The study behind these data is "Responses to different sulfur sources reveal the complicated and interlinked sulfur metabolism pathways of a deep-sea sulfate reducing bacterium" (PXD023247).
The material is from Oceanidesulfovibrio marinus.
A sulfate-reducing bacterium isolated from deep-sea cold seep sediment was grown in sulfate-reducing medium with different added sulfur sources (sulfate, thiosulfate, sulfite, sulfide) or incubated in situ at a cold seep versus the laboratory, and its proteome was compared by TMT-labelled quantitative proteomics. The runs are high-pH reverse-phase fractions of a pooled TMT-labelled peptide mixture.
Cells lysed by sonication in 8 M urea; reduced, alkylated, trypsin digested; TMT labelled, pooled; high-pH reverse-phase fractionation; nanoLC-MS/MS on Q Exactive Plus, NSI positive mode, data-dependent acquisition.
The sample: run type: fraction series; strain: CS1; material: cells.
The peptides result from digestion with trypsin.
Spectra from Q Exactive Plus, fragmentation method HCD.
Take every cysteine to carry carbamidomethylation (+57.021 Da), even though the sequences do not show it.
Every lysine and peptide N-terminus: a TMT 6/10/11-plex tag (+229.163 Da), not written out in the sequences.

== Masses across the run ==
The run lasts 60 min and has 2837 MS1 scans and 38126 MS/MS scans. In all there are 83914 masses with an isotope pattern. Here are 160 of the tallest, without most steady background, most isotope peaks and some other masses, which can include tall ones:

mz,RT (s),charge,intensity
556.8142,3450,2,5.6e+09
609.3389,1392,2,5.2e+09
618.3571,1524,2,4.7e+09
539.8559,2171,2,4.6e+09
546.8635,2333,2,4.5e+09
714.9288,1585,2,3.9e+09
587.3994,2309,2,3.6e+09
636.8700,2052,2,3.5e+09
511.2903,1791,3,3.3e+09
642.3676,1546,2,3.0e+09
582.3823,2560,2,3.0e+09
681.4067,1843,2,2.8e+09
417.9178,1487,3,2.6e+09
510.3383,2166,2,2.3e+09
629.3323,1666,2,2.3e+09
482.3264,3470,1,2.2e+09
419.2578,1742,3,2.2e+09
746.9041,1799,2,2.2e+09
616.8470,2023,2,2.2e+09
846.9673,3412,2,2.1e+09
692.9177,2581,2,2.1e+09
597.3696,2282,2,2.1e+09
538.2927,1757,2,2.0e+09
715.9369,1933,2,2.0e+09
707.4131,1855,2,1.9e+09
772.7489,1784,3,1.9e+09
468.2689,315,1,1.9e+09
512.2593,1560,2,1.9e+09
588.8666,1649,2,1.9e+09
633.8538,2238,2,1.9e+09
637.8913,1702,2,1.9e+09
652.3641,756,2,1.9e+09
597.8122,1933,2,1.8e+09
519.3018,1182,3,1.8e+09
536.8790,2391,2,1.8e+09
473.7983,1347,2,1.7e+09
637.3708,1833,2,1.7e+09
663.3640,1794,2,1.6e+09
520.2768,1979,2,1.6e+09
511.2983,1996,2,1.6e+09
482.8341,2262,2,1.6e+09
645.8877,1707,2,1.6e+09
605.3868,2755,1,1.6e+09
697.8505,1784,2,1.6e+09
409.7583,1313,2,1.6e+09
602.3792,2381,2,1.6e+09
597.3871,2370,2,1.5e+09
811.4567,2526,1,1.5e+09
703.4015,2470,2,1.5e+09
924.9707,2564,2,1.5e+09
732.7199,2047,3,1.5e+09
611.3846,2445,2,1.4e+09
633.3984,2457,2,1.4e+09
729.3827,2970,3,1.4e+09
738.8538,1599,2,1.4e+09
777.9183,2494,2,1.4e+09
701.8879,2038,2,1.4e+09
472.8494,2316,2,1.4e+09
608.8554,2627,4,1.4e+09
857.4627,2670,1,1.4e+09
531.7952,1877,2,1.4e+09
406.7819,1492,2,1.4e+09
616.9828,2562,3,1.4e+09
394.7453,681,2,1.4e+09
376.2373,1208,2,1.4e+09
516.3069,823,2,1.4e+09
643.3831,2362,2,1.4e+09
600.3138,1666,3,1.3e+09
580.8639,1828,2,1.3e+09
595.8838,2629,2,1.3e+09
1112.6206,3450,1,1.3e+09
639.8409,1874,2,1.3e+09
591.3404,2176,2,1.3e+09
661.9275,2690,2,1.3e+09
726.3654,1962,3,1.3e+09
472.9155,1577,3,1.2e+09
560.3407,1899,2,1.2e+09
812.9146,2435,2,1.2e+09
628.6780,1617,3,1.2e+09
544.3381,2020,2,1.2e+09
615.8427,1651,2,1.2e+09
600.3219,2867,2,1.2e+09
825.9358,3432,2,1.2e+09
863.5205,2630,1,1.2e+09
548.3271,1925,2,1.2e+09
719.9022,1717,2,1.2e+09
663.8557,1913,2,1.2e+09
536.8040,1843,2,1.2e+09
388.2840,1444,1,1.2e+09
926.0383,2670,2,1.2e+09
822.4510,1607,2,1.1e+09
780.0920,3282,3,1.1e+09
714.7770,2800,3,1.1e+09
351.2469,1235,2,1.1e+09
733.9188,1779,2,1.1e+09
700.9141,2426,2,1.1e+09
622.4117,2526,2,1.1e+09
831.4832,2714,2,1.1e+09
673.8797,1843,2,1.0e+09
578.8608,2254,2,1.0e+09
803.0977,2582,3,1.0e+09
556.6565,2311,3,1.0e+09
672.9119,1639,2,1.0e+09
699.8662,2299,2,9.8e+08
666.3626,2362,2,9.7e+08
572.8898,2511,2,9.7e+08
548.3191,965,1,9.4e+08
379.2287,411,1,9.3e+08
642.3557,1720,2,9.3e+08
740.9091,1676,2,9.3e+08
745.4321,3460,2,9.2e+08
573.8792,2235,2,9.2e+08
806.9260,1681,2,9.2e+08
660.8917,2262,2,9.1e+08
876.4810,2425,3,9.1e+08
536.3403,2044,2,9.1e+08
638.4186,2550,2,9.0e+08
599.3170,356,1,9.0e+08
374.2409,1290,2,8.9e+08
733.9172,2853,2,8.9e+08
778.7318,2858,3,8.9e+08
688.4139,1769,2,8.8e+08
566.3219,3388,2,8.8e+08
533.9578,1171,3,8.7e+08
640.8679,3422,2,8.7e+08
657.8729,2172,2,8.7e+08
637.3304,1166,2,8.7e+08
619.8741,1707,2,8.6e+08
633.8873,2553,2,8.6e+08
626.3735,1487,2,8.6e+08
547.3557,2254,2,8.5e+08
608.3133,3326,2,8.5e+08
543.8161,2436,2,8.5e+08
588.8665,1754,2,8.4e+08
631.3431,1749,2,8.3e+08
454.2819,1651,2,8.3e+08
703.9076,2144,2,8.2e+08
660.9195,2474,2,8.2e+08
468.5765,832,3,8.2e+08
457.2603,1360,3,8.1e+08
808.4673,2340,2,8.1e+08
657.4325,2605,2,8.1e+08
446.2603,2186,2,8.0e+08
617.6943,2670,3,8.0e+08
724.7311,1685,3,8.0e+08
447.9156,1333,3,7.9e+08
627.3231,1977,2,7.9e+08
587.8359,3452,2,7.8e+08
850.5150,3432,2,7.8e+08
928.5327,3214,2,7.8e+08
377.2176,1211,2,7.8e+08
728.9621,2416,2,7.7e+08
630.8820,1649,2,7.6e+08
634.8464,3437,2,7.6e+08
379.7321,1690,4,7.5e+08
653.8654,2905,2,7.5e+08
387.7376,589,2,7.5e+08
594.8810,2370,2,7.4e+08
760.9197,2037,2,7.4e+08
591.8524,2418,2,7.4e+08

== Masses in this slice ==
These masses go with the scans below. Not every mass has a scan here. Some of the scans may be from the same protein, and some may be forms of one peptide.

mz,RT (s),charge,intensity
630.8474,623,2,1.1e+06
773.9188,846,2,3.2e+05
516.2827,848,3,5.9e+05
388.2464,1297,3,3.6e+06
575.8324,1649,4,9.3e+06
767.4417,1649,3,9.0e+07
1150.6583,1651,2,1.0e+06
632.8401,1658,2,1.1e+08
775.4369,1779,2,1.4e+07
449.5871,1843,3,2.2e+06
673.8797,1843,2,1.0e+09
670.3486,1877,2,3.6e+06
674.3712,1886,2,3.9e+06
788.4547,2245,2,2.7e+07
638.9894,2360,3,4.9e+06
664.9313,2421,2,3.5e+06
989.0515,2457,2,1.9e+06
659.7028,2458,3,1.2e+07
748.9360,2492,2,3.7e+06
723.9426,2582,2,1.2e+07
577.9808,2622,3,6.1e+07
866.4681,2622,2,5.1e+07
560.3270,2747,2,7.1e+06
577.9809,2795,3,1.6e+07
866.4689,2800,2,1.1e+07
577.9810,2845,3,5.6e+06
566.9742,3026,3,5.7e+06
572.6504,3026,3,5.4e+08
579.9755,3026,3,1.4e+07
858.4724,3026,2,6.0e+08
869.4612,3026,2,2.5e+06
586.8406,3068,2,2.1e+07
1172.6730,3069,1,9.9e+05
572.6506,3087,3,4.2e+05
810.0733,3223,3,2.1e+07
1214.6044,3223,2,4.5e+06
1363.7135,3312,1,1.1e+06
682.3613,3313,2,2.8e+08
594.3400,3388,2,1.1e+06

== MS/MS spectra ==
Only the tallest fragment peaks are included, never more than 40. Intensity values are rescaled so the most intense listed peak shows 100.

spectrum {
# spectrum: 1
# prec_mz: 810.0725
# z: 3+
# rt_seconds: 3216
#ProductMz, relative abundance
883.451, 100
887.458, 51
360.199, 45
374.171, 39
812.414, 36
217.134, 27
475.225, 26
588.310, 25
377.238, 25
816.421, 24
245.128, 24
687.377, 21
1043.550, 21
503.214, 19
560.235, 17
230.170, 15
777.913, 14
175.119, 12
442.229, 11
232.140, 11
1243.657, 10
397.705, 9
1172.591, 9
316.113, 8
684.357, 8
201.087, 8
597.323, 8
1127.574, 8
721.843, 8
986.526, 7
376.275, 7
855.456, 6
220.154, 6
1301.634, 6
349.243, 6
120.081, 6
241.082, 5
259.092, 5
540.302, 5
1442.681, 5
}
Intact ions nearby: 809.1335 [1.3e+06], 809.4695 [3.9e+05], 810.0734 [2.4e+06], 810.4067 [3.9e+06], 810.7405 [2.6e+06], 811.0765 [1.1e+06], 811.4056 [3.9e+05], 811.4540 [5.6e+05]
Peak assignments:
ion	m/z
y1	175.119
y2	232.140
y3	360.199
y4	475.225
y5	588.310
y6	687.377
y7	816.421
y8	887.458
y9	986.526
y10	1043.550
y11	1172.591
y12	1301.634
b1	377.238
b2	540.302
b3	597.323
b4	684.357
b5	812.414
b6	883.451
b8	1127.574
b11	1442.681
a1	349.243
a6	855.456
internal-AE	201.087
internal-PF-CO	217.134
internal-EE-H2O	241.082
internal-PF	245.128
internal-EE	259.092
internal-EEG	316.113
internal-PFE	374.171
internal-PFEE	503.214
internal-PFEEG	560.235
imm. F	120.081
tag ion	230.170
What it could be:
1) FYGSQAPFEEGVAEVLDQGR - 0.99
Source protein: Homocysteine S-methyltransferase family protein (DQK91_19640, A0A6P1ZD00)

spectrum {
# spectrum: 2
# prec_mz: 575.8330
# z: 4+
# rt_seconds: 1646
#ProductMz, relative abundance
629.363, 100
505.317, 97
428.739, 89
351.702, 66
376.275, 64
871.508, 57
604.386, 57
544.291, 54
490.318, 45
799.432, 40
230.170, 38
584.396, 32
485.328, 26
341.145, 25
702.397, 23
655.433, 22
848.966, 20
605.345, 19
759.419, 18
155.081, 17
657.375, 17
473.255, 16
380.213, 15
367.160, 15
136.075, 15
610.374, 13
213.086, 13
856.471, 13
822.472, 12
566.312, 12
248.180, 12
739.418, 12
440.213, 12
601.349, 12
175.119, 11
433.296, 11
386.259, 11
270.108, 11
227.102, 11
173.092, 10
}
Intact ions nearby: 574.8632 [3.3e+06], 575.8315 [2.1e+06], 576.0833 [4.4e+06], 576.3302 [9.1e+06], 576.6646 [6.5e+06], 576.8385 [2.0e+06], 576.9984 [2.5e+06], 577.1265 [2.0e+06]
Peak assignments:
ion	m/z
y1	376.275
y2	505.317
y3	604.386
y11 2+	822.472
b2	473.255
b3	544.291
b4	657.375
b8 2+	629.363
b11 2+	799.432
b12 2+	848.966
internal-PE	227.102
internal-PEN	341.145
internal-PENV	440.213
internal-GEGK	601.349
tag ion	230.170
What it could be:
1) DQALGEGKPENVVEK - 0.99
Source protein: Elongation factor Ts (tsf, A0A6P1ZKE4)
Probably mixed in: GVVVATDPGPDGGK/3 at m/z 576.33, with b2 386.259, y2 433.296, b3 485.328, y3 490.318, b4 584.396, y4 605.345, b5 655.433, y5 702.397, y6 759.419, y7 856.471, b7 871.508

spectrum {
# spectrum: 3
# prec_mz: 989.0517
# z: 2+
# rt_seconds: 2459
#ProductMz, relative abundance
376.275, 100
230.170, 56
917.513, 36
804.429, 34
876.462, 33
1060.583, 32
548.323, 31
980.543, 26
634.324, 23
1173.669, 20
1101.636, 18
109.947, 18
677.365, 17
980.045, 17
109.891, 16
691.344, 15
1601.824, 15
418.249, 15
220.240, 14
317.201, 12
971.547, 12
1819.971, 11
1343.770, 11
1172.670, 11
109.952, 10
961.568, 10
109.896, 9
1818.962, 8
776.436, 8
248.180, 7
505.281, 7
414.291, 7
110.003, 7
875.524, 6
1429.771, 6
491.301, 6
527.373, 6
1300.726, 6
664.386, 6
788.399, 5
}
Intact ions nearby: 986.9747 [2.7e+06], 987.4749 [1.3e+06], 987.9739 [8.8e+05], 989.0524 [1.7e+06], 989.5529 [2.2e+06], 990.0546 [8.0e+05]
Peak assignments:
ion	m/z
y1	376.275
y2	491.301
y3	548.323
y4	677.365
y6	876.462
y8	1060.583
y9	1173.669
y11	1343.770
b1	317.201
b2	418.249
b3	505.281
b4	634.324
b5	691.344
b6	804.429
b7	917.513
b9	1101.636
b10	1172.670
b11	1300.726
b12	1429.771
b14	1601.824
y5-NH3	788.399
a6	776.436
prec-H2O 2+	980.045
tag ion	230.170
prec-H2O 2+ M+1	980.543
What it could be:
1) STSEGLIALAQEGDK - 0.99
Source protein: Elongation factor Ts (tsf, A0A6P1ZKE4)

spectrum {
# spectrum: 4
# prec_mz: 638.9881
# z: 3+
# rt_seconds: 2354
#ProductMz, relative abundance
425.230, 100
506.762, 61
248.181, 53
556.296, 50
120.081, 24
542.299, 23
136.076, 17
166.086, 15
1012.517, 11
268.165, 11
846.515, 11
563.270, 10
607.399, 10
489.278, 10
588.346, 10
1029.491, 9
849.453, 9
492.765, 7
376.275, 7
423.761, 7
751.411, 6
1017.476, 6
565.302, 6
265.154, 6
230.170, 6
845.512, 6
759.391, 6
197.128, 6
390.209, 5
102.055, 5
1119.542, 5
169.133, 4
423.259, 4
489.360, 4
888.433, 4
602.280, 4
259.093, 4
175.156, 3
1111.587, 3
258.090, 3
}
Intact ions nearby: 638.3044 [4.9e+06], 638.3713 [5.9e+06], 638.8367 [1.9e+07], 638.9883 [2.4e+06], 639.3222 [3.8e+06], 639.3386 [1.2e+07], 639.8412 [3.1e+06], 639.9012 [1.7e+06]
Peak assignments: no ion series assigned
What it could be: unknown

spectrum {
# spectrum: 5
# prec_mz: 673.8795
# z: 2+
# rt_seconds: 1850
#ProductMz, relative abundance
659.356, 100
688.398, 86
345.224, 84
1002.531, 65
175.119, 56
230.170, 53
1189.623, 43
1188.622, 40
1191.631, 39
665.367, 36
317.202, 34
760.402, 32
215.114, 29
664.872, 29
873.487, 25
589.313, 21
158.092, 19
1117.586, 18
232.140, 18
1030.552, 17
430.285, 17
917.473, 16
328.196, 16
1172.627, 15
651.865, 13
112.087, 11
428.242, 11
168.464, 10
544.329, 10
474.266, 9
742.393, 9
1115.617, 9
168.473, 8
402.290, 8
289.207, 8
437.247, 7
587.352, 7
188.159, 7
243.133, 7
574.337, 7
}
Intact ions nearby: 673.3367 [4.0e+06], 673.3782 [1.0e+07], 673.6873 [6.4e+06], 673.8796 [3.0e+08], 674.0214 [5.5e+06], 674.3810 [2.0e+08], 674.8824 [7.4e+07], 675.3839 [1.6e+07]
Peak assignments:
ion	m/z
y1	175.119
y2	232.140
y3	345.224
y4	474.266
y5	587.352
y6	688.398
y8	917.473
y9	1030.552
b1	317.202
b2	430.285
b3	544.329
b4	659.356
b5	760.402
b6	873.487
b7	1002.531
b8	1115.617
b9	1172.627
y1-NH3	158.092
y2-NH3	215.114
y3-NH3	328.196
b5-H2O	742.393
a1	289.207
a2	402.290
prec-H2O 2+	664.872
prec-NH3 2+	665.367
internal-IE	243.133
imm. R-NH3	112.087
tag ion	230.170
What it could be:
1) SLNDTIEIGR - 0.99
Source protein: Elongation factor Ts (tsf, A0A6P1ZKE4)

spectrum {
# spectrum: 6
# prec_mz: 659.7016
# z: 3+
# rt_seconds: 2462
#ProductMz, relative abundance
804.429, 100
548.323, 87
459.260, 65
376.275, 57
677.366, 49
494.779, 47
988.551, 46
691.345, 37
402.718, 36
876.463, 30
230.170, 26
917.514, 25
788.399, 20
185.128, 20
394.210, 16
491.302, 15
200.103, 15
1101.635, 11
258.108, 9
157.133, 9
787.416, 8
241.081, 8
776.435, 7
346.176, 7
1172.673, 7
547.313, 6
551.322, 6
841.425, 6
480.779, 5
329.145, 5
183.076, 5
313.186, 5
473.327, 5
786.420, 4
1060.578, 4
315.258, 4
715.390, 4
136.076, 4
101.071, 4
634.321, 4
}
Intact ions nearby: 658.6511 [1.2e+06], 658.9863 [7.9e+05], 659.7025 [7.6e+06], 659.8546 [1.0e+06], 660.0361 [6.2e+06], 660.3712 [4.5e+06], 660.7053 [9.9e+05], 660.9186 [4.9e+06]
The same neutral mass as scan 3, at another charge and at about the same time. The peaks in common include scan 3's b9, b10, y1, y2, y3, y4, y6 and y8.
Peak assignments:
ion	m/z
y1	376.275
y2	491.302
y3	548.323
y4	677.366
y6	876.463
y8	1060.578
b4	634.321
b5	691.345
b6	804.429
b7	917.514
b8	988.551
b9	1101.635
b10	1172.673
y5-H2O	787.416
y5-NH3	788.399
y5-H2O 2+	394.210
b6-H2O	786.420
a6	776.435
internal-IA-CO	157.133
internal-IA	185.128
internal-AQ	200.103
internal-QE	258.108
internal-LAQ	313.186
internal-AQE	329.145
imm. Q	101.071
tag ion	230.170
What it could be:
1) STSEGLIALAQEGDK - 0.99
Source protein: Elongation factor Ts (tsf, A0A6P1ZKE4)

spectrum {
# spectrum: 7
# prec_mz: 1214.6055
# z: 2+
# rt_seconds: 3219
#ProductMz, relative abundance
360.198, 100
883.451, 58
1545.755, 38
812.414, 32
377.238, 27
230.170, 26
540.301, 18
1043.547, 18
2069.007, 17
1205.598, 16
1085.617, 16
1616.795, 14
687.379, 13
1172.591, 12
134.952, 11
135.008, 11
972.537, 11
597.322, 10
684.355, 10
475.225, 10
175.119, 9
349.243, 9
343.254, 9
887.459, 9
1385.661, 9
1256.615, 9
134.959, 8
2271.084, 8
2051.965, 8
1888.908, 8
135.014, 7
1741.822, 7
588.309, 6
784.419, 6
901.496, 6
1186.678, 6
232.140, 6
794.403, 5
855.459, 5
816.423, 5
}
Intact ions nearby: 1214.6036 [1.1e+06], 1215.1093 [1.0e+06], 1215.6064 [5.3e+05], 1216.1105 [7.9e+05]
Same neutral mass as scan 1, at another charge and at about the same time. The peaks in common include that scan's y3, y4, y5, y6, y7, y8, y10 and y11.
Peak assignments:
ion	m/z
y1	175.119
y2	232.140
y3	360.198
y4	475.225
y5	588.309
y6	687.379
y7	816.423
y8	887.459
y10	1043.547
y11	1172.591
y14	1545.755
y15	1616.795
y18	1888.908
y19	2051.965
b1	377.238
b2	540.301
b3	597.322
b4	684.355
b5	812.414
b6	883.451
b9	1256.615
b10	1385.661
b14	1741.822
b17	2069.007
b5-H2O	794.403
a1	349.243
a5	784.419
a6	855.459
prec-H2O 2+	1205.598
tag ion	230.170
What it could be:
1) FYGSQAPFEEGVAEVLDQGR - 0.99
Source protein: Homocysteine S-methyltransferase family protein (DQK91_19640, A0A6P1ZD00)

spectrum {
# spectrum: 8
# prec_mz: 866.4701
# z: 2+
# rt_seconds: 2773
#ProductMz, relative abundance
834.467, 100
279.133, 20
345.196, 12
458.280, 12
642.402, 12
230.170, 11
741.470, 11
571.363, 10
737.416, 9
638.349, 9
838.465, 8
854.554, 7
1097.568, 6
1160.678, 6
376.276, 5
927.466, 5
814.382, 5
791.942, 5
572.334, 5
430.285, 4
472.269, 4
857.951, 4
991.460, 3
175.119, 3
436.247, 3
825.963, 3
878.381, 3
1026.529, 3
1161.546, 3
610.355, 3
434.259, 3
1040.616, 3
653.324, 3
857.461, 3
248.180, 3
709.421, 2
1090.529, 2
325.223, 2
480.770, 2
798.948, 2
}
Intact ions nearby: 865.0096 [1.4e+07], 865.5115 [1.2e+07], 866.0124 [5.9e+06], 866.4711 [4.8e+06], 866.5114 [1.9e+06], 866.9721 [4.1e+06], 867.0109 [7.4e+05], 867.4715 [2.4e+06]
Peak assignments:
ion	m/z
y1	175.119
y8	878.381
y9	991.460
y10	1090.529
b1	345.196
b2	458.280
b3	571.363
b4	642.402
b5	741.470
b6	854.554
b8	1040.616
y8-CH4SO	814.382
y9-CH4SO	927.466
y10-CH4SO	1026.529
y11-CH4SO	1097.568
a2	430.285
prec-CH4SO 2+	834.467
prec-H2O 2+	857.461
prec-NH3 2+	857.951
tag ion	230.170
What it could be:
1) DLIAVLGENM[Oxidation]QAGR - 0.99
Source protein: Elongation factor Ts (tsf, A0A6P1ZKE4)

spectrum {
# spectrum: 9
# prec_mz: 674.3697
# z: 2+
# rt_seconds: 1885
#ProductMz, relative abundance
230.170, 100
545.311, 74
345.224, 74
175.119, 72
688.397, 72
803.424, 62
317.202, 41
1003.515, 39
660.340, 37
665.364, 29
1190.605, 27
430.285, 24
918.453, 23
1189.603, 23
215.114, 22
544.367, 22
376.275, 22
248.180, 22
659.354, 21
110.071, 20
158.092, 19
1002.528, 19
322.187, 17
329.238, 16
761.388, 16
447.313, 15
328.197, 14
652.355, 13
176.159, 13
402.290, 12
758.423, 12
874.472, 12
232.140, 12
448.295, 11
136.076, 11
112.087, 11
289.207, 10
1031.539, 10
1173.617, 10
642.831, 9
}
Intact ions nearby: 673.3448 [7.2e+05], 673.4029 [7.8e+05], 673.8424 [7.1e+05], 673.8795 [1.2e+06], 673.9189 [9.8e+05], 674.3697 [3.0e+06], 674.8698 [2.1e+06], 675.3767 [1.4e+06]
Relative to scan 5, this peptide measures about 0.98 Da heavier. Shared peaks include scan 5's b1, b2, y1, y2, y3 and y6. Moved by the same mass: that scan's b3 to 545.311, b4 to 660.340, b5 to 761.388, b6 to 874.472, b7 to 1003.515.
Peak assignments:
ion	m/z
y1	175.119
y2	232.140
y3	345.224
y6	688.397
y7	803.424
y8	918.453
y9	1031.539
b1	317.202
b2	430.285
b3	545.311
b4	660.340
b5	761.388
b6	874.472
b7	1003.515
b9	1173.617
y1-NH3	158.092
y2-NH3	215.114
y3-NH3	328.197
a1	289.207
a2	402.290
prec-H2O 2+	665.364
imm. R-NH3	112.087
tag ion	230.170
What it could be:
1) SLN[Deamidated]DTIEIGR - 0.99
Source protein: Elongation factor Ts (tsf, A0A6P1ZKE4)

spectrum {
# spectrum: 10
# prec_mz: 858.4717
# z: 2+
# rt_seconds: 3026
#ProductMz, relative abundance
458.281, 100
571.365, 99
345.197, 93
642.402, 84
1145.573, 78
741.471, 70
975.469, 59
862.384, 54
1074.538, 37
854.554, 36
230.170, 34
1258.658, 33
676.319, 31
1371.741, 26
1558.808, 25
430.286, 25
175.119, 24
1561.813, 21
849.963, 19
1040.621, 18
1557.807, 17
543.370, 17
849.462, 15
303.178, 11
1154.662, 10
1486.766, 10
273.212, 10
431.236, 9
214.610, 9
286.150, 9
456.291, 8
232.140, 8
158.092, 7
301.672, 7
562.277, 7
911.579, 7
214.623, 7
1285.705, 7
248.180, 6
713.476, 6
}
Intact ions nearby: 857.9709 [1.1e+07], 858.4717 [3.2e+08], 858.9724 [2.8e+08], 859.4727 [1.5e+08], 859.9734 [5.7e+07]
Compared with scan 8, this peptide measures about 16.00 Da lighter. Shared peaks include scan 8's b1, b2, b3, b4, b5, b6, b8 and y1. Moved by the same mass: scan 8's y8 to 862.384, y9 to 975.469, y10 to 1074.538.
Peak assignments:
ion	m/z
y1	175.119
y2	232.140
y3	303.178
y4	431.236
y5	562.277
y6	676.319
y8	862.384
y9	975.469
y10	1074.538
y11	1145.573
y12	1258.658
y13	1371.741
b1	345.197
b2	458.281
b3	571.365
b4	642.402
b5	741.471
b6	854.554
b7	911.579
b8	1040.621
b9	1154.662
b10	1285.705
y1-NH3	158.092
y3-NH3	286.150
a2	430.286
a3	543.370
a5	713.476
prec-H2O 2+	849.462
prec-NH3 2+	849.963
tag ion	230.170
What it could be:
1) DLIAVLGENMQAGR - 0.99
Source protein: Elongation factor Ts (tsf, A0A6P1ZKE4)

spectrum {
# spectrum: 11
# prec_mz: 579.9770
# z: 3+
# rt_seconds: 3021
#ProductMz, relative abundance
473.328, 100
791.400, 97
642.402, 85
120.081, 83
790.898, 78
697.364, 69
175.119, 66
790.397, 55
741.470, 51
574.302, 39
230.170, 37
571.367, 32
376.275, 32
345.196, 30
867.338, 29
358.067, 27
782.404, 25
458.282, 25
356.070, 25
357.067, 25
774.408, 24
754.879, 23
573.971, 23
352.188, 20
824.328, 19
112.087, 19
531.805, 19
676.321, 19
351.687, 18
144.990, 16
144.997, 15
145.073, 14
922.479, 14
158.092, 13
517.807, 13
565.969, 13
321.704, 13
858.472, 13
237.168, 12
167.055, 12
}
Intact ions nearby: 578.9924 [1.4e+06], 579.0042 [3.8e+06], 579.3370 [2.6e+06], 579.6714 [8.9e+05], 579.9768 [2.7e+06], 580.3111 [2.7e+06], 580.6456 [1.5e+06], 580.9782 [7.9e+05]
Against scan 10, this peptide measures about 21.98 Da heavier. Shared peaks include scan 10's b1, b2, b3, b4, b5, y1 and y6.
Peak assignments:
ion	m/z
y1	175.119
y6	676.321
y13 2+	697.364
b1	345.196
b2	458.282
b3	571.367
b4	642.402
b5	741.470
y1-NH3	158.092
y8-NH3	867.338
prec-H2O 3+	573.971
prec-NH3 3+	574.302
imm. R-NH3	112.087
tag ion	230.170
What it could be:
1) DLIAVLGENMQAGR with a sodium ion in place of a proton (+21.982 Da) (unlocalised) - 0.90
Source protein: Elongation factor Ts (tsf, A0A6P1ZKE4)

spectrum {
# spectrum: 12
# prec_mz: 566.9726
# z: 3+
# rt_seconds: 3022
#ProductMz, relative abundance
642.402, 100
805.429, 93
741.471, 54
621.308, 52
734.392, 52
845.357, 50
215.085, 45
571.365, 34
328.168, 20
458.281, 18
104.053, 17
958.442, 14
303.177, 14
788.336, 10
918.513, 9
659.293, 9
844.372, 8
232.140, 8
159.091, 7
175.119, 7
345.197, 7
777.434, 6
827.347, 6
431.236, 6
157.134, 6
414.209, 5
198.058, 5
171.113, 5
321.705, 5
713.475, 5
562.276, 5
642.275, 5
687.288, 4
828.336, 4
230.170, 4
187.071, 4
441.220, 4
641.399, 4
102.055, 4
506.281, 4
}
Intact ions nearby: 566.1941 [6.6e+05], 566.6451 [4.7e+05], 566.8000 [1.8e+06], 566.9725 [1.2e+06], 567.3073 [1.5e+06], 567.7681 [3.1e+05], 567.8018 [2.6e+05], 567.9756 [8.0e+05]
Against scan 10, the neutral mass is about 17.03 Da lighter. Recurring here: that scan's b3, b4, b5, y1, y2, y3, y4 and y5. Moved by the same mass: that scan's y6 to 659.293, y8 to 845.357, y9 to 958.442.
Peak assignments:
ion	m/z
y1	175.119
y2	232.140
y3	303.177
y4	431.236
y5	562.276
y6	659.293
y7	788.336
y8	845.357
y9	958.442
b1	345.197
b2	458.281
b3	571.365
b4	642.402
b5	741.471
y4-NH3	414.209
y8-H2O	827.347
y8-NH3	828.336
a5	713.475
internal-AV	171.113
internal-GE	187.071
imm. E	102.055
imm. M	104.053
tag ion	230.170
What it could be:
1) DLIAVLGEN[Ammonia-loss]MQAGR - 0.75
Source protein: Elongation factor Ts (tsf, A0A6P1ZKE4), if the peptide is right

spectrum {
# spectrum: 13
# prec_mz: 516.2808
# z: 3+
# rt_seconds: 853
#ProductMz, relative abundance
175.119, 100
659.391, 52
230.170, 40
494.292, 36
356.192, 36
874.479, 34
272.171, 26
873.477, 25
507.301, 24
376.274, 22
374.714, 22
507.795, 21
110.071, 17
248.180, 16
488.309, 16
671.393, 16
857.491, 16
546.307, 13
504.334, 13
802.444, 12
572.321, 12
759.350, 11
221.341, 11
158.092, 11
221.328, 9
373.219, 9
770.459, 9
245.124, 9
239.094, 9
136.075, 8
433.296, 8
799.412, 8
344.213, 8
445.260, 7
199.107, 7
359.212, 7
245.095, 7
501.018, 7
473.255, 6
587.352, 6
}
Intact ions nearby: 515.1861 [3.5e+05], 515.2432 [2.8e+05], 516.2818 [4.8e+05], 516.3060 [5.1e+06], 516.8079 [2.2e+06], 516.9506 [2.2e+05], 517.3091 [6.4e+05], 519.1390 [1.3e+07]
Peak assignments:
ion	m/z
y1	376.274
y2	433.296
y3	504.334
y5 2+	374.714
b1	359.212
b6	799.412
tag ion	230.170
What it could be:
1) EPGQASPM[Oxidation]AGK - 0.90
Source protein: Molecular chaperone DnaJ (DQK91_11730, A0A6P1ZF65)
Probably mixed in: GGEVVVSR/2 at m/z 516.31, with y1 175.119, b2 344.213, b3 473.255, b4 572.321, b5 671.393, b6 770.459, b7 857.491

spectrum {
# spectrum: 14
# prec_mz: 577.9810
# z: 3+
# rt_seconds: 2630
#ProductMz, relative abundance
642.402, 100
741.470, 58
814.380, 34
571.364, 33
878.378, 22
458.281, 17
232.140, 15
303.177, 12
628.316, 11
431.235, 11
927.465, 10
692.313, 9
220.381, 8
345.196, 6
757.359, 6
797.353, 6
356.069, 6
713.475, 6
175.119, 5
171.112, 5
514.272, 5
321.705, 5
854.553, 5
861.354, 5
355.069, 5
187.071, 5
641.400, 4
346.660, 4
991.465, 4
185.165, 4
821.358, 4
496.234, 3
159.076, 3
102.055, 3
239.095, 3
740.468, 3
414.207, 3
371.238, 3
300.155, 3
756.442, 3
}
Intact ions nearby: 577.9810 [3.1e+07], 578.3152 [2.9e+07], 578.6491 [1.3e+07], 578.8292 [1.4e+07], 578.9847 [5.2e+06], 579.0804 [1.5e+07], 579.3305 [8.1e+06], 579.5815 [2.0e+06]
The same neutral mass as scan 8, at another charge, but 2 min earlier. Recurring here: that scan's b2, b3, b4, b5, b6, y1, y8 and y9.
Peak assignments:
ion	m/z
y1	175.119
y2	232.140
y3	303.177
y4	431.235
y6	692.313
y6 2+	346.660
y7	821.358
y8	878.378
y9	991.465
y9 2+	496.234
b1	345.196
b2	458.281
b3	571.364
b4	642.402
b5	741.470
b6	854.553
y4-NH3	414.207
y5-CH4SO	514.272
y6-CH4SO	628.316
y7-CH4SO	757.359
y8-CH4SO	814.380
y8-NH3	861.354
y9-CH4SO	927.465
a5	713.475
internal-GE-CO	159.076
internal-AV	171.112
internal-GE	187.071
internal-LGE	300.155
imm. E	102.055
What it could be:
1) DLIAVLGENM[Oxidation]QAGR - 0.99
Source protein: Elongation factor Ts (tsf, A0A6P1ZKE4)

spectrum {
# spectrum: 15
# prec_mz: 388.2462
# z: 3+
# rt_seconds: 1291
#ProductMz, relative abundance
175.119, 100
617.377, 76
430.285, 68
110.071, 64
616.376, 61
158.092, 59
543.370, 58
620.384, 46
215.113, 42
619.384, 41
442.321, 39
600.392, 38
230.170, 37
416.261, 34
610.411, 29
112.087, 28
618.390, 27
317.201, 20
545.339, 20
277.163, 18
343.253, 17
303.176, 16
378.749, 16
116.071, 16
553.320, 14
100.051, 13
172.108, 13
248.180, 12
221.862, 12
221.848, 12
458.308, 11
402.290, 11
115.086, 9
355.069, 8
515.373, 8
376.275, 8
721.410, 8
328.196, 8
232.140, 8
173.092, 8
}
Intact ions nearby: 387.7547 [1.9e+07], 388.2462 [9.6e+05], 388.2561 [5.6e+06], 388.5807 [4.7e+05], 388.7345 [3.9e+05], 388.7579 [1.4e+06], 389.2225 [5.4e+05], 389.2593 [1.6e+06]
Peak assignments:
ion	m/z
y1	175.119
y2	303.176
y3	416.261
y4	553.320
y4 2+	277.163
y6	721.410
b1	343.253
b2	442.321
b4	610.411
y1-NH3	158.092
imm. H	110.071
imm. R-NH3	112.087
tag ion	230.170
What it could be:
1) LVPAHIQR - 0.99
Source protein: histidinol-phosphate transaminase (hisC, A0ABX6NBM7)

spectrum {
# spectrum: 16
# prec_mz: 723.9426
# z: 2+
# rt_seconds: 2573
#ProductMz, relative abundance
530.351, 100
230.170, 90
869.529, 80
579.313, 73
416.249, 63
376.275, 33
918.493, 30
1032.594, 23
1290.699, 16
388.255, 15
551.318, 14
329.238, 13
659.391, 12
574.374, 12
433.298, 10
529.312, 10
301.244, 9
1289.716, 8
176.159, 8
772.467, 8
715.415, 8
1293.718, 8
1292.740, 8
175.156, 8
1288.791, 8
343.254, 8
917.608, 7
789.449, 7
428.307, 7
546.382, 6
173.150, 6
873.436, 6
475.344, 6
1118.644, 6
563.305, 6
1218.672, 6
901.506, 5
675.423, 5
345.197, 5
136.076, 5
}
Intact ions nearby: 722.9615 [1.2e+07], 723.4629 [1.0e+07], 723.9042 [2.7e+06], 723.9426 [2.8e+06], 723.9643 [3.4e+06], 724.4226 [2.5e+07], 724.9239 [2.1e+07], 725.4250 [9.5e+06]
Peak assignments:
ion	m/z
y1	376.275
y2	433.298
y3	546.382
y4	675.423
y8	1118.644
b1	329.238
b2	428.307
b5	772.467
b6	901.506
y8-NH3 2+	551.318
a1	301.244
tag ion	230.170
What it could be:
1) VVNMVELGK - 0.99
Source protein: Molybdopterin oxidoreductase family protein (E8L03_08020, A0ABX6NGJ2)
Probably mixed in: WYPLEPGK/2 at m/z 724.42, with y3 530.351, b2 579.313, y4 659.391, b4 789.449, y6 869.529, b5 918.493, y7 1032.594

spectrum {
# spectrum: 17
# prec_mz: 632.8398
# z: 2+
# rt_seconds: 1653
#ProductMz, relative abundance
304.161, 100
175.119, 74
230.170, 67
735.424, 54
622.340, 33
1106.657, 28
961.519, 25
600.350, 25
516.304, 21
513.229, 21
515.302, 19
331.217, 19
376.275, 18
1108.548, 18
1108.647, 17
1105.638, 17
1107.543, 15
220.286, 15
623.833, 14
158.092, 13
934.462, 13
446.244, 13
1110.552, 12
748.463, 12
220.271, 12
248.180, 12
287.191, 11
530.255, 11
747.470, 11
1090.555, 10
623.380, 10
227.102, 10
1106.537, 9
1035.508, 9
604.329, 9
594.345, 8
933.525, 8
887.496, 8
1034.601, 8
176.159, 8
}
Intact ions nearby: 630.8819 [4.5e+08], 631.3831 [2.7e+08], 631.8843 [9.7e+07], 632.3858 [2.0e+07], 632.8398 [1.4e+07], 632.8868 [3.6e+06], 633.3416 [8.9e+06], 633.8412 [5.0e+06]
Peak assignments:
ion	m/z
y1	175.119
y2	304.161
y4	530.255
y8	934.462
b1	331.217
b4	622.340
b5	735.424
b7	961.519
b8	1090.555
y1-NH3	158.092
y4-NH3	513.229
b4-H2O	604.329
a4	594.345
a7	933.525
prec-H2O 2+	623.833
internal-PE	227.102
tag ion	230.170
What it could be:
1) TSGFLPEER - 0.99
Source protein: Exodeoxyribonuclease III (xth, A0A6P1ZCX0)

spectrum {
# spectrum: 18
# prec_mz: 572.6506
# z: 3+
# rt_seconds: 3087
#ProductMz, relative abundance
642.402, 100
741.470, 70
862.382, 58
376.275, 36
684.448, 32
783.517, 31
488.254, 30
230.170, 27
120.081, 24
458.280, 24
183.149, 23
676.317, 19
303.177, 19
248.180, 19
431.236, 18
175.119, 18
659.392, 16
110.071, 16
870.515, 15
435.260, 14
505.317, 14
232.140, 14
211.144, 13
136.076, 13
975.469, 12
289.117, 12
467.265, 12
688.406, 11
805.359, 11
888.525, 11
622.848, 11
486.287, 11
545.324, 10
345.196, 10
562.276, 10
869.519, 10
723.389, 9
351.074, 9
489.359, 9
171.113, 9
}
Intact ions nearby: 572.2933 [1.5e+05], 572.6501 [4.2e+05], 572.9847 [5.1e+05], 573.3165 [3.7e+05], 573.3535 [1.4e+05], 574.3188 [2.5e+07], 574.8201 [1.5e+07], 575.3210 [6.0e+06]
Same neutral mass as scan 10, at another charge. The peaks in common include that scan's y1, y2, y3, y4, y5, y6, y8 and y9.
Peak assignments:
ion	m/z
y1	175.119
y2	232.140
y3	303.177
y4	431.236
y5	562.276
y6	676.317
y7	805.359
y8	862.382
y9	975.469
b1	345.196
b2	458.280
b4	642.402
b5	741.470
internal-AV	171.113
tag ion	230.170
What it could be:
1) DLIAVLGENMQAGR - 0.99
Source protein: Elongation factor Ts (tsf, A0A6P1ZKE4)

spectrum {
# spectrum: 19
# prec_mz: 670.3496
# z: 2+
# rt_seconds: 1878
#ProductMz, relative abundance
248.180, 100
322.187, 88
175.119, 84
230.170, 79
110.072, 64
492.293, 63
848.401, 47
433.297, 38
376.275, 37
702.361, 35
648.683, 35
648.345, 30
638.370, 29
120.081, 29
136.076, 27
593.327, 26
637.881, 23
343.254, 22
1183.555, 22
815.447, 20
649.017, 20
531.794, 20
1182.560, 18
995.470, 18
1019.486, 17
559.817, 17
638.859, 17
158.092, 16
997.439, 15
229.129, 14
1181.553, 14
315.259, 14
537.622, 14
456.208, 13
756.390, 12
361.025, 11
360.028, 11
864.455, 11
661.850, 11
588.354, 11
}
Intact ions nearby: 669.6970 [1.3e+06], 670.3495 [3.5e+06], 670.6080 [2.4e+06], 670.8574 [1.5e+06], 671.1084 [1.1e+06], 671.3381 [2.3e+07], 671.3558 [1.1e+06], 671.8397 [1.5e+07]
Peak assignments:
ion	m/z
y1	175.119
y4	492.293
y8	997.439
b1	343.254
b5	848.401
b6	995.470
y1-NH3	158.092
y2-NH3	229.129
a1	315.259
imm. F	120.081
tag ion	230.170
What it could be:
1) LCETDFVAR - 0.98
Source protein: Elongation factor Ts (tsf, A0A6P1ZKE4)

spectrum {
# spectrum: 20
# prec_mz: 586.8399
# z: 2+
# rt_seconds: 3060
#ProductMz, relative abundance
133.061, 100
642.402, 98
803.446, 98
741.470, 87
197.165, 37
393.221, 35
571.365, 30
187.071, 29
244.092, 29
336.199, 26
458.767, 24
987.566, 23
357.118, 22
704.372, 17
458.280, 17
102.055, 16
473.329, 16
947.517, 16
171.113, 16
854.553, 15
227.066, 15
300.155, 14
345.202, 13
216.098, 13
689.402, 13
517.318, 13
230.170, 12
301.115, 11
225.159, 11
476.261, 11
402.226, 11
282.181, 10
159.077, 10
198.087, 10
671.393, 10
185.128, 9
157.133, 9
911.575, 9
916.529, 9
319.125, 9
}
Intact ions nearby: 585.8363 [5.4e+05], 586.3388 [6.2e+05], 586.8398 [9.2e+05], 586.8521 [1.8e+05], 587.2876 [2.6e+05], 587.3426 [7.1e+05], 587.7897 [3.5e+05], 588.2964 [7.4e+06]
Relative to scan 10, this peptide measures about 543.26 Da lighter. Shared peaks include scan 10's b2, b3, b4, b5, b6 and b7. Moved by the same mass: that scan's y8 to 319.125 (y3 here).
Peak assignments:
ion	m/z
y1	133.061
y3	319.125
b2	458.280
b3	571.365
b4	642.402
b5	741.470
b6	854.553
b7	911.575
y2-H2O	244.092
y3-H2O	301.115
internal-IA-CO	157.133
internal-GE-CO	159.077
internal-AV	171.113
internal-IA	185.128
internal-GE	187.071
internal-LGE	300.155
imm. E	102.055
tag ion	230.170
What it could be:
1) DLIAVLGEN - 0.99
Source protein: Elongation factor Ts (tsf, A0A6P1ZKE4)

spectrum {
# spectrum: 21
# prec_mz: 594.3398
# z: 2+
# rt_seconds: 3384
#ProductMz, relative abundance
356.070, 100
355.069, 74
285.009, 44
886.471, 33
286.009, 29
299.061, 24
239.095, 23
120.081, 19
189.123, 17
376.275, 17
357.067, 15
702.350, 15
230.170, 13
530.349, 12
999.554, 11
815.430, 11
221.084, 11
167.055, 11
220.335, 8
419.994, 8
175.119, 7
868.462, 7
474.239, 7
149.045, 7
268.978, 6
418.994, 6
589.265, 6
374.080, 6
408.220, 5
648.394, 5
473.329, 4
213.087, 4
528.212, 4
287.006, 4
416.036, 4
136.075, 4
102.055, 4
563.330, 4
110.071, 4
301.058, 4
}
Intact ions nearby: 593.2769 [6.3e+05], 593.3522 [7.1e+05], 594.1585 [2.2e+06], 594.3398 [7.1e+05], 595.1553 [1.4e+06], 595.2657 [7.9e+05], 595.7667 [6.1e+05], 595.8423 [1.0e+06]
Peak assignments:
ion	m/z
y2	189.123
b2	474.239
b3	589.265
b4	702.350
b5	815.430
b6	886.471
b7	999.554
b6-H2O	868.462
imm. E	102.055
tag ion	230.170
What it could be:
1) EDDILAIIG - 0.90
Source protein: Co-chaperonin GroES (groES, A0A6P1ZKX3)

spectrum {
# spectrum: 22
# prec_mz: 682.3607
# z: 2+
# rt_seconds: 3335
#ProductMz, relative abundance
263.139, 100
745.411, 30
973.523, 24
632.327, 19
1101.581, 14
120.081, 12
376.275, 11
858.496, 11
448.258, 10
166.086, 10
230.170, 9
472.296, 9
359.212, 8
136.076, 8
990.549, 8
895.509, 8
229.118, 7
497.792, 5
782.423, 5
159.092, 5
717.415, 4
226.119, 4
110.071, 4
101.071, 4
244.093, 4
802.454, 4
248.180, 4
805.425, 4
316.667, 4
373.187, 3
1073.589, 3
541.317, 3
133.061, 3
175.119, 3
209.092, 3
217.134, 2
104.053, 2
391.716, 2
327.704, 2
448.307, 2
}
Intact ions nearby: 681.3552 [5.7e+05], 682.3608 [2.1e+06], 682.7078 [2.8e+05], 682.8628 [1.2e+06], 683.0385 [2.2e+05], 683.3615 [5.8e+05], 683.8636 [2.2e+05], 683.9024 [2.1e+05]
Peak assignments:
ion	m/z
y1	166.086
y2	263.139
b1	359.212
b2	472.296
b3	632.327
b4	745.411
b5	858.496
b6	973.523
b7	1101.581
y3-H2O	373.187
a4	717.415
a7	1073.589
internal-QP	226.119
internal-LD	229.118
internal-DQ	244.093
imm. Q	101.071
imm. F	120.081
tag ion	230.170
What it could be:
1) EICLLDQPF - 0.99
Source protein: Elongation factor Ts (tsf, A0A6P1ZKE4)

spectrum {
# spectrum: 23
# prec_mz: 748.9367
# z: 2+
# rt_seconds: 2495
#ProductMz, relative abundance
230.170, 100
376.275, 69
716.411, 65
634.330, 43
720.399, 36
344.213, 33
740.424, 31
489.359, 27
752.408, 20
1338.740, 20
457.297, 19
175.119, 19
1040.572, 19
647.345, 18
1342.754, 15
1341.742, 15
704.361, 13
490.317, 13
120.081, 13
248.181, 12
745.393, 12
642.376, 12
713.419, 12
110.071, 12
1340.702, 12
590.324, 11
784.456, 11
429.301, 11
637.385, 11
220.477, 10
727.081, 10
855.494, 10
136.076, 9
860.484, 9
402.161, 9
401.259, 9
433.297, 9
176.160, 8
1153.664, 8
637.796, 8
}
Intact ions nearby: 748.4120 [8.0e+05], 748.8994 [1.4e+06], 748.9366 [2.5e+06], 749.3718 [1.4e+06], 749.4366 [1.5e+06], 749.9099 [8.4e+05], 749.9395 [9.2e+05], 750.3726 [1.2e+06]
Peak assignments:
ion	m/z
y1	376.275
y2	490.317
y3	637.385
y4	784.456
y5	855.494
y7	1040.572
y8	1153.664
b1	344.213
b2	457.297
b4	642.376
b5	713.419
b6	860.484
a2	429.301
prec-NH3 2+	740.424
imm. F	120.081
tag ion	230.170
What it could be:
1) NIGQAFFNK - 0.99
Source protein: Molybdopterin oxidoreductase family protein (E8L03_08020, A0ABX6NGJ2)

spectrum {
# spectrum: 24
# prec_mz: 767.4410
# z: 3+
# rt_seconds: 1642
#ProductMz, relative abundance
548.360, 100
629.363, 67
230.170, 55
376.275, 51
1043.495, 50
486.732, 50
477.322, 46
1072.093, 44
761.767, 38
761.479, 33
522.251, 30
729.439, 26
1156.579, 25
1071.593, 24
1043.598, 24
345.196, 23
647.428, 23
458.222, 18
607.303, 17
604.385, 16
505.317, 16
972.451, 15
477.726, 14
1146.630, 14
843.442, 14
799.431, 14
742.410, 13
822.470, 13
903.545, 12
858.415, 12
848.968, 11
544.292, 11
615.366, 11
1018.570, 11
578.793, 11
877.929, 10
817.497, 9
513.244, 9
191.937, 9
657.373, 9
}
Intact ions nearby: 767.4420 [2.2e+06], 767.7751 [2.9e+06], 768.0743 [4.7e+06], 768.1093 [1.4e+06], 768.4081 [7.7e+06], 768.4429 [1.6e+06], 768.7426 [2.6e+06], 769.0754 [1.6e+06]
The same neutral mass as scan 2, at another charge and at about the same time. The peaks in common include scan 2's b4, b8 2+, b11 2+, b12 2+, y1, y2, y3 and y11 2+.
Peak assignments:
ion	m/z
y1	376.275
y2	505.317
y3	604.385
y5	817.497
y7	1043.598
y9 2+	729.439
y11 2+	822.470
b1	345.196
b3	544.292
b4	657.373
b6	843.442
b8 2+	629.363
b10 2+	742.410
b11 2+	799.431
b12 2+	848.968
prec-NH3 3+	761.767
tag ion	230.170
What it could be:
1) DQALGEGKPENVVEK - 0.99
Source protein: Elongation factor Ts (tsf, A0A6P1ZKE4)

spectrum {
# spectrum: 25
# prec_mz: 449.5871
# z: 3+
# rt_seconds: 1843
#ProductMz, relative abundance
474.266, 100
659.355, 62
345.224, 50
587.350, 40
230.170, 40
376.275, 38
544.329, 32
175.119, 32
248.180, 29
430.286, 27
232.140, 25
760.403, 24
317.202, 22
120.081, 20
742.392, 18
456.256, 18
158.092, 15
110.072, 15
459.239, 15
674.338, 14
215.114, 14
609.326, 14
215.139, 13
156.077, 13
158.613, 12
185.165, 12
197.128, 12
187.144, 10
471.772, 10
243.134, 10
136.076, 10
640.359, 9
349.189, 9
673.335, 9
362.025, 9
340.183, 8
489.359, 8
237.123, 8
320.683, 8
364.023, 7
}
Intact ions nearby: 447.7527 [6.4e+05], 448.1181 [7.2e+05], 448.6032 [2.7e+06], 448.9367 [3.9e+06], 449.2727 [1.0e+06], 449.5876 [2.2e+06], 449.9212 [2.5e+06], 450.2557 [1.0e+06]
The same neutral mass as scan 5, in a different charge state and at about the same time. The peaks in common include that scan's b3, b4, b5, y1, y2, y3, y4 and y5.
Peak assignments:
ion	m/z
y1	175.119
y2	232.140
y3	345.224
y4	474.266
y5	587.350
y8 2+	459.239
b1	317.202
b2	430.286
b3	544.329
b4	659.355
b5	760.403
y1-NH3	158.092
y2-NH3	215.114
y4-H2O	456.256
b5-H2O	742.392
internal-TI-CO	187.144
internal-TI-H2O	197.128
internal-TI	215.139
internal-IE	243.134
tag ion	230.170
What it could be:
1) SLNDTIEIGR - 0.99
Source protein: Elongation factor Ts (tsf, A0A6P1ZKE4)

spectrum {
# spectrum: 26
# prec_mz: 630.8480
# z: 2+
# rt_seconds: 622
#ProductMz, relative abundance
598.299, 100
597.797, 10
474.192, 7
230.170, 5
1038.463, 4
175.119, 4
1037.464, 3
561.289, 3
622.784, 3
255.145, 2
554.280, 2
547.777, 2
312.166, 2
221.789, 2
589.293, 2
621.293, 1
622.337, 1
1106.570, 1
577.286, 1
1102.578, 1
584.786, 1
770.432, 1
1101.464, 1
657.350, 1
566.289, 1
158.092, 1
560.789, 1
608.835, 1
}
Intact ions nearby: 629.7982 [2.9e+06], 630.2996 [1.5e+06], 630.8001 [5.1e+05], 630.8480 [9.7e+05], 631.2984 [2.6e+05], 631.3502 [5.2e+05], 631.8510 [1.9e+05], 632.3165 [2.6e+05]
Peak assignments:
ion	m/z
y1	175.119
b5	657.350
b6	770.432
y1-NH3	158.092
prec-NH3 2+	622.337
tag ion	230.170
What it could be:
1) GGANQLTSQR - 0.90
Source protein: Molybdopterin oxidoreductase family protein (E8L03_08020, A0ABX6NGJ2)

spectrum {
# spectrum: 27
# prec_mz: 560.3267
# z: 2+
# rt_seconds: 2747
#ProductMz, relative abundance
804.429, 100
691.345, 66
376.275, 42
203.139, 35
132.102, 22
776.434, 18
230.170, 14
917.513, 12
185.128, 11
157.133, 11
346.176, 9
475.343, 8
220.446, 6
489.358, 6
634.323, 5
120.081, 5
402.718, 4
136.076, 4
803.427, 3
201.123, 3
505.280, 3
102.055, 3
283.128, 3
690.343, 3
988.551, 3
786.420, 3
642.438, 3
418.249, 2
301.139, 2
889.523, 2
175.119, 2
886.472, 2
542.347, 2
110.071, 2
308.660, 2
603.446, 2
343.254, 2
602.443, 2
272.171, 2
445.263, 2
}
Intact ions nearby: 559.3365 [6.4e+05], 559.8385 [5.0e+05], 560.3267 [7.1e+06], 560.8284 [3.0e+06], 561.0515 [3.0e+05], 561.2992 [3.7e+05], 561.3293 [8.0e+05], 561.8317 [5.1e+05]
Relative to scan 6, this peptide measures about 857.44 Da lighter. Recurring here: scan 6's b4, b5, b6, b7 and b8. Shifted by that mass: that scan's y8 to 203.139 (y2 here).
Peak assignments:
ion	m/z
y1	132.102
y2	203.139
b2	418.249
b3	505.280
b4	634.323
b5	691.345
b6	804.429
b7	917.513
b8	988.551
y2-H2O	185.128
b6-H2O	786.420
a6	776.434
a7	889.523
imm. E	102.055
tag ion	230.170
What it could be:
1) STSEGLIAL - 0.99
Source protein: Elongation factor Ts (tsf, A0A6P1ZKE4)

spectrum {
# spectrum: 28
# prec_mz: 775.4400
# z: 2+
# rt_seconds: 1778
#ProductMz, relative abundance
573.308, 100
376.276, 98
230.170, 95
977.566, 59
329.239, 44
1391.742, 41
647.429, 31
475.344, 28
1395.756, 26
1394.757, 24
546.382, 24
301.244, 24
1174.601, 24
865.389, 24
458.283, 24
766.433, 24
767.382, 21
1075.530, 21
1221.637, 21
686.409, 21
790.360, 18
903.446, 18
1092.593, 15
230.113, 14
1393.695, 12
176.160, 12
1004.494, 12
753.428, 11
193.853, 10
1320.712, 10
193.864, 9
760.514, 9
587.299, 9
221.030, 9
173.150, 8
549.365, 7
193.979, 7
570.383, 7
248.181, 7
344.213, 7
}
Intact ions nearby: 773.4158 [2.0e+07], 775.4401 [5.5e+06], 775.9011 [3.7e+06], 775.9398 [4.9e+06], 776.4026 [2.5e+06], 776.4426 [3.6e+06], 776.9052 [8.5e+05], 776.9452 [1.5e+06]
Peak assignments:
ion	m/z
y1	376.276
y2	475.344
y3	546.382
y4	647.429
y5	760.514
y7	977.566
y8	1092.593
y9	1221.637
b1	329.239
b2	458.283
b3	573.308
b5	790.360
b6	903.446
b7	1004.494
b8	1075.530
b9	1174.601
a1	301.244
prec-H2O 2+	766.433
tag ion	230.170
What it could be:
1) VEDGCITAVK - 0.99
Source protein: Molybdopterin oxidoreductase family protein (E8L03_08020, A0ABX6NGJ2)

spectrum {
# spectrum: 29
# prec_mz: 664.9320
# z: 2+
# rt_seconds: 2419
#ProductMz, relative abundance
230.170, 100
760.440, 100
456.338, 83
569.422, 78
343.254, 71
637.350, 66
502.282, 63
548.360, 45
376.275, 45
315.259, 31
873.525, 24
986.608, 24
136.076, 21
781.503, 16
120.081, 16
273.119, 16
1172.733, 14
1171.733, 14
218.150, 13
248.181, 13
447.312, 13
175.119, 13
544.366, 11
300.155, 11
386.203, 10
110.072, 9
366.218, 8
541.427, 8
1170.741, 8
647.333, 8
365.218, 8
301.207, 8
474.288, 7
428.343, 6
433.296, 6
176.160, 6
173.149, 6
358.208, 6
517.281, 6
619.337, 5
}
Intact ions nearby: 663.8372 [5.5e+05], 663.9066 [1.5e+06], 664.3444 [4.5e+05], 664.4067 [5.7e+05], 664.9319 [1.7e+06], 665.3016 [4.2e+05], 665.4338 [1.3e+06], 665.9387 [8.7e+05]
Peak assignments:
ion	m/z
y1	376.275
y2	447.312
y3	548.360
y5	760.440
y6	873.525
y7	986.608
b1	343.254
b2	456.338
b3	569.422
b5	781.503
a1	315.259
a2	428.343
a3	541.427
tag ion	230.170
What it could be:
1) IIIPDTAK - 0.99
Source protein: Co-chaperonin GroES (groES, A0A6P1ZKX3)

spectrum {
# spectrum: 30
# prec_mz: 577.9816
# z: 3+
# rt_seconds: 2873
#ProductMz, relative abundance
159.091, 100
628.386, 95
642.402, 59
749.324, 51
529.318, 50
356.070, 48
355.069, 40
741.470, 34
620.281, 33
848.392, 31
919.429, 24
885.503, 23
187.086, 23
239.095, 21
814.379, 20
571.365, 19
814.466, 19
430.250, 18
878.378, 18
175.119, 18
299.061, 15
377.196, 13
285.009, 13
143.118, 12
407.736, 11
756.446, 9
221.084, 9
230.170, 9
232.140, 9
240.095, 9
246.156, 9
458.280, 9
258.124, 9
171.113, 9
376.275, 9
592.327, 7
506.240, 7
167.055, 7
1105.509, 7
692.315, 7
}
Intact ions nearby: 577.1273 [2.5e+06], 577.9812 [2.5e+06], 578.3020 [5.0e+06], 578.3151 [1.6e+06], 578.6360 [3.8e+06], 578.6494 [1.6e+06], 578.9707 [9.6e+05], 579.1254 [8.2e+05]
The same precursor as scan 14, but 4 min later. The peaks in common include scan 14's b2, b3, b4, b5, y1, y2, y6 and y8.
Peak assignments:
ion	m/z
y1	175.119
y2	232.140
y6	692.315
y8	878.378
b2	458.280
b3	571.365
b4	642.402
b5	741.470
y8-CH4SO	814.379
tag ion	230.170
What it could be:
1) DLIAVLGENM[Oxidation]QAGR - 0.99
Source protein: Elongation factor Ts (tsf, A0A6P1ZKE4)
Probably mixed in: AEVVWAVENEMAR/3 at m/z 578.30, with y2 246.156, y3 377.196, b2 430.250, y4 506.240, b3 529.318, y5 620.281, b4 628.386, y6 749.324, b5 814.466, y7 848.392, b6 885.503, y8 919.429, y9 1105.509

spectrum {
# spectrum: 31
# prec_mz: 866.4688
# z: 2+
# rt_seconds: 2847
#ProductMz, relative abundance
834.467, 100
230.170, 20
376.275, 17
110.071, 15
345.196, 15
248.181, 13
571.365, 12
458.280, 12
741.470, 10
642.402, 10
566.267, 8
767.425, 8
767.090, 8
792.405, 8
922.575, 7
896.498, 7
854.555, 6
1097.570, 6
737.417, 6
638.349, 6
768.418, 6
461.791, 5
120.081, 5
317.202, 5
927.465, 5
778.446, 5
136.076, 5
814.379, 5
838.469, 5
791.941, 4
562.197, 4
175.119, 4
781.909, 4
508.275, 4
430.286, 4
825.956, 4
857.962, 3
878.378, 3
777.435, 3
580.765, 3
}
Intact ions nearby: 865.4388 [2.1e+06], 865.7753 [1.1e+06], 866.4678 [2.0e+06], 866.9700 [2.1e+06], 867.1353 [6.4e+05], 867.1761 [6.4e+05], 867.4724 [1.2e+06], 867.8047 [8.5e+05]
Same neutral mass as scan 30, at another charge and at about the same time. The peaks in common include that scan's b2, b3, b4, b5, y1 and y8.
Peak assignments:
ion	m/z
y1	175.119
y8	878.378
b1	345.196
b2	458.280
b3	571.365
b4	642.402
b5	741.470
b6	854.555
y8-CH4SO	814.379
y9-CH4SO	927.465
y11-CH4SO	1097.570
a1	317.202
a2	430.286
prec-CH4SO 2+	834.467
tag ion	230.170
What it could be:
1) DLIAVLGENM[Oxidation]QAGR - 0.99
Source protein: Elongation factor Ts (tsf, A0A6P1ZKE4)

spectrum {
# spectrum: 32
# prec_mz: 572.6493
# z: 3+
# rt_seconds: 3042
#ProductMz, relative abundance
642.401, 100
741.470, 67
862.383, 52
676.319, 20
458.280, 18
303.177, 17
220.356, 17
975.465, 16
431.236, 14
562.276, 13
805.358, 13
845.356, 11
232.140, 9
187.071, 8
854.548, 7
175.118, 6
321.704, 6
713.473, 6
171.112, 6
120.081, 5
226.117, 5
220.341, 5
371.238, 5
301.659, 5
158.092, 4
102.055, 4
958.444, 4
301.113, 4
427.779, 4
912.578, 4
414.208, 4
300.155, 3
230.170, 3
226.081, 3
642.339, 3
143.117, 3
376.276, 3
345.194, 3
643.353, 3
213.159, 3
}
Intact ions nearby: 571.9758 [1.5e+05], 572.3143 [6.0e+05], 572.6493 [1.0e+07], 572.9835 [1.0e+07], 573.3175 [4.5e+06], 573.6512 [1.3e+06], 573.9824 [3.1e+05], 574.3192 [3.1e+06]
The same neutral mass as scan 10, at another charge and at about the same time. Shared peaks include scan 10's y1, y2, y3, y4, y5, y6, y8 and y9.
Peak assignments:
ion	m/z
y1	175.118
y2	232.140
y3	303.177
y4	431.236
y5	562.276
y6	676.319
y7	805.358
y8	862.383
y9	975.465
b1	345.194
b2	458.280
b4	642.401
b5	741.470
b6	854.548
y1-NH3	158.092
y4-NH3	414.208
y8-NH3	845.356
y9-NH3	958.444
a5	713.473
internal-AV-CO	143.117
internal-AV	171.112
internal-GE	187.071
internal-VL	213.159
internal-LGE	300.155
internal-GEN	301.113
imm. E	102.055
tag ion	230.170
What it could be:
1) DLIAVLGENMQAGR - 0.99
Source protein: Elongation factor Ts (tsf, A0A6P1ZKE4)

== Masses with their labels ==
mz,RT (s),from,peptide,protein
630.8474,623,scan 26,GGANQLTSQR,Molybdopterin oxidoreductase family protein (A0ABX6NGJ2)
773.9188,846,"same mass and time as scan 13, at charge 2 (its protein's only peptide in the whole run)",EPGQASPM[Oxidation]AGK,Molecular chaperone DnaJ (A0A6P1ZF65) (rests on one peptide)
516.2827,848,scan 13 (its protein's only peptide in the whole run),EPGQASPM[Oxidation]AGK,Molecular chaperone DnaJ (A0A6P1ZF65) (rests on one peptide)
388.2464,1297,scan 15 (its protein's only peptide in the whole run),LVPAHIQR,hisC (rests on one peptide)
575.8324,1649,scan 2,DQALGEGKPENVVEK,tsf
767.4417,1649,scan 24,DQALGEGKPENVVEK,tsf
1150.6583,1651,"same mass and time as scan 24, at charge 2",DQALGEGKPENVVEK,tsf
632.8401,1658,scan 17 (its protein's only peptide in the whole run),TSGFLPEER,xth (rests on one peptide)
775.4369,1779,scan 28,VEDGCITAVK,Molybdopterin oxidoreductase family protein (A0ABX6NGJ2)
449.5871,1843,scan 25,SLNDTIEIGR,tsf
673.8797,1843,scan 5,SLNDTIEIGR,tsf
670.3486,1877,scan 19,LCETDFVAR,tsf
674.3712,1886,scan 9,SLN[Deamidated]DTIEIGR,tsf
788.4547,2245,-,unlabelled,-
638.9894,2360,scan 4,unlabelled,-
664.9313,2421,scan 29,IIIPDTAK,groES
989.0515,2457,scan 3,STSEGLIALAQEGDK,tsf
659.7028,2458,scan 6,STSEGLIALAQEGDK,tsf
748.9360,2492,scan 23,NIGQAFFNK,Molybdopterin oxidoreductase family protein (A0ABX6NGJ2)
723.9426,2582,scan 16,VVNMVELGK,Molybdopterin oxidoreductase family protein (A0ABX6NGJ2)
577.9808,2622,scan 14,DLIAVLGENM[Oxidation]QAGR,tsf
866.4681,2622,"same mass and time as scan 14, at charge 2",DLIAVLGENM[Oxidation]QAGR,tsf
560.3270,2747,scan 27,STSEGLIAL,tsf
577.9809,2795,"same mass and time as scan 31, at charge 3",DLIAVLGENM[Oxidation]QAGR,tsf
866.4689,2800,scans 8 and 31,DLIAVLGENM[Oxidation]QAGR,tsf
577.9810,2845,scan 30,DLIAVLGENM[Oxidation]QAGR,tsf
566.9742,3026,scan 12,DLIAVLGEN[Ammonia-loss]MQAGR (uncertain),"tsf, if the peptide is right"
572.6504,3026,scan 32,DLIAVLGENMQAGR,tsf
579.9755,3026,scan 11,"DLIAVLGENMQAGR plus a sodium ion in place of a proton (+21.982 Da), site not determined",tsf
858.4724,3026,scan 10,DLIAVLGENMQAGR,tsf
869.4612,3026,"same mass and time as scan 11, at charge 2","DLIAVLGENMQAGR, carrying a sodium ion in place of a proton (+21.982 Da) at an undetermined site",tsf
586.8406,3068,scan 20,DLIAVLGEN,tsf
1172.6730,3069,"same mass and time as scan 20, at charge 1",DLIAVLGEN,tsf
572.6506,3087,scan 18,DLIAVLGENMQAGR,tsf
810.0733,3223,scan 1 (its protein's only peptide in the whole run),FYGSQAPFEEGVAEVLDQGR,Homocysteine S-methyltransferase family protein (A0A6P1ZD00) (rests on one peptide)
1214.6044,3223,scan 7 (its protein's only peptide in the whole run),FYGSQAPFEEGVAEVLDQGR,Homocysteine S-methyltransferase family protein (A0A6P1ZD00) (rests on one peptide)
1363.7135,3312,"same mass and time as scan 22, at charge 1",EICLLDQPF,tsf
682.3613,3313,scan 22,EICLLDQPF,tsf
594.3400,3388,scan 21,EDDILAIIG,groES

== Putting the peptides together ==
- Scans 2, 3, 5, 6, 8, 9, 10, 11, 14, 18, 19, 20, 22, 24, 25, 27, 30, 31 and 32: 8 peptides of Elongation factor Ts (tsf, A0A6P1ZKE4). These scans cover residues 55-69, 77-85, 139-152, 231-245, 257-265 and 283-292 of its 303 residues. Scan 12 may belong here too.
- Scans 16, 23, 26 and 28: 4 peptides of Molybdopterin oxidoreductase family protein (E8L03_08020, A0ABX6NGJ2). These scans cover residues 21-30, 117-125, 350-358 and 643-652 of its 673 residues.
- Scans 21 and 29: 2 peptides of Co-chaperonin GroES (groES, A0A6P1ZKX3). These scans cover residues 25-32 and 87-95 of its 95 residues.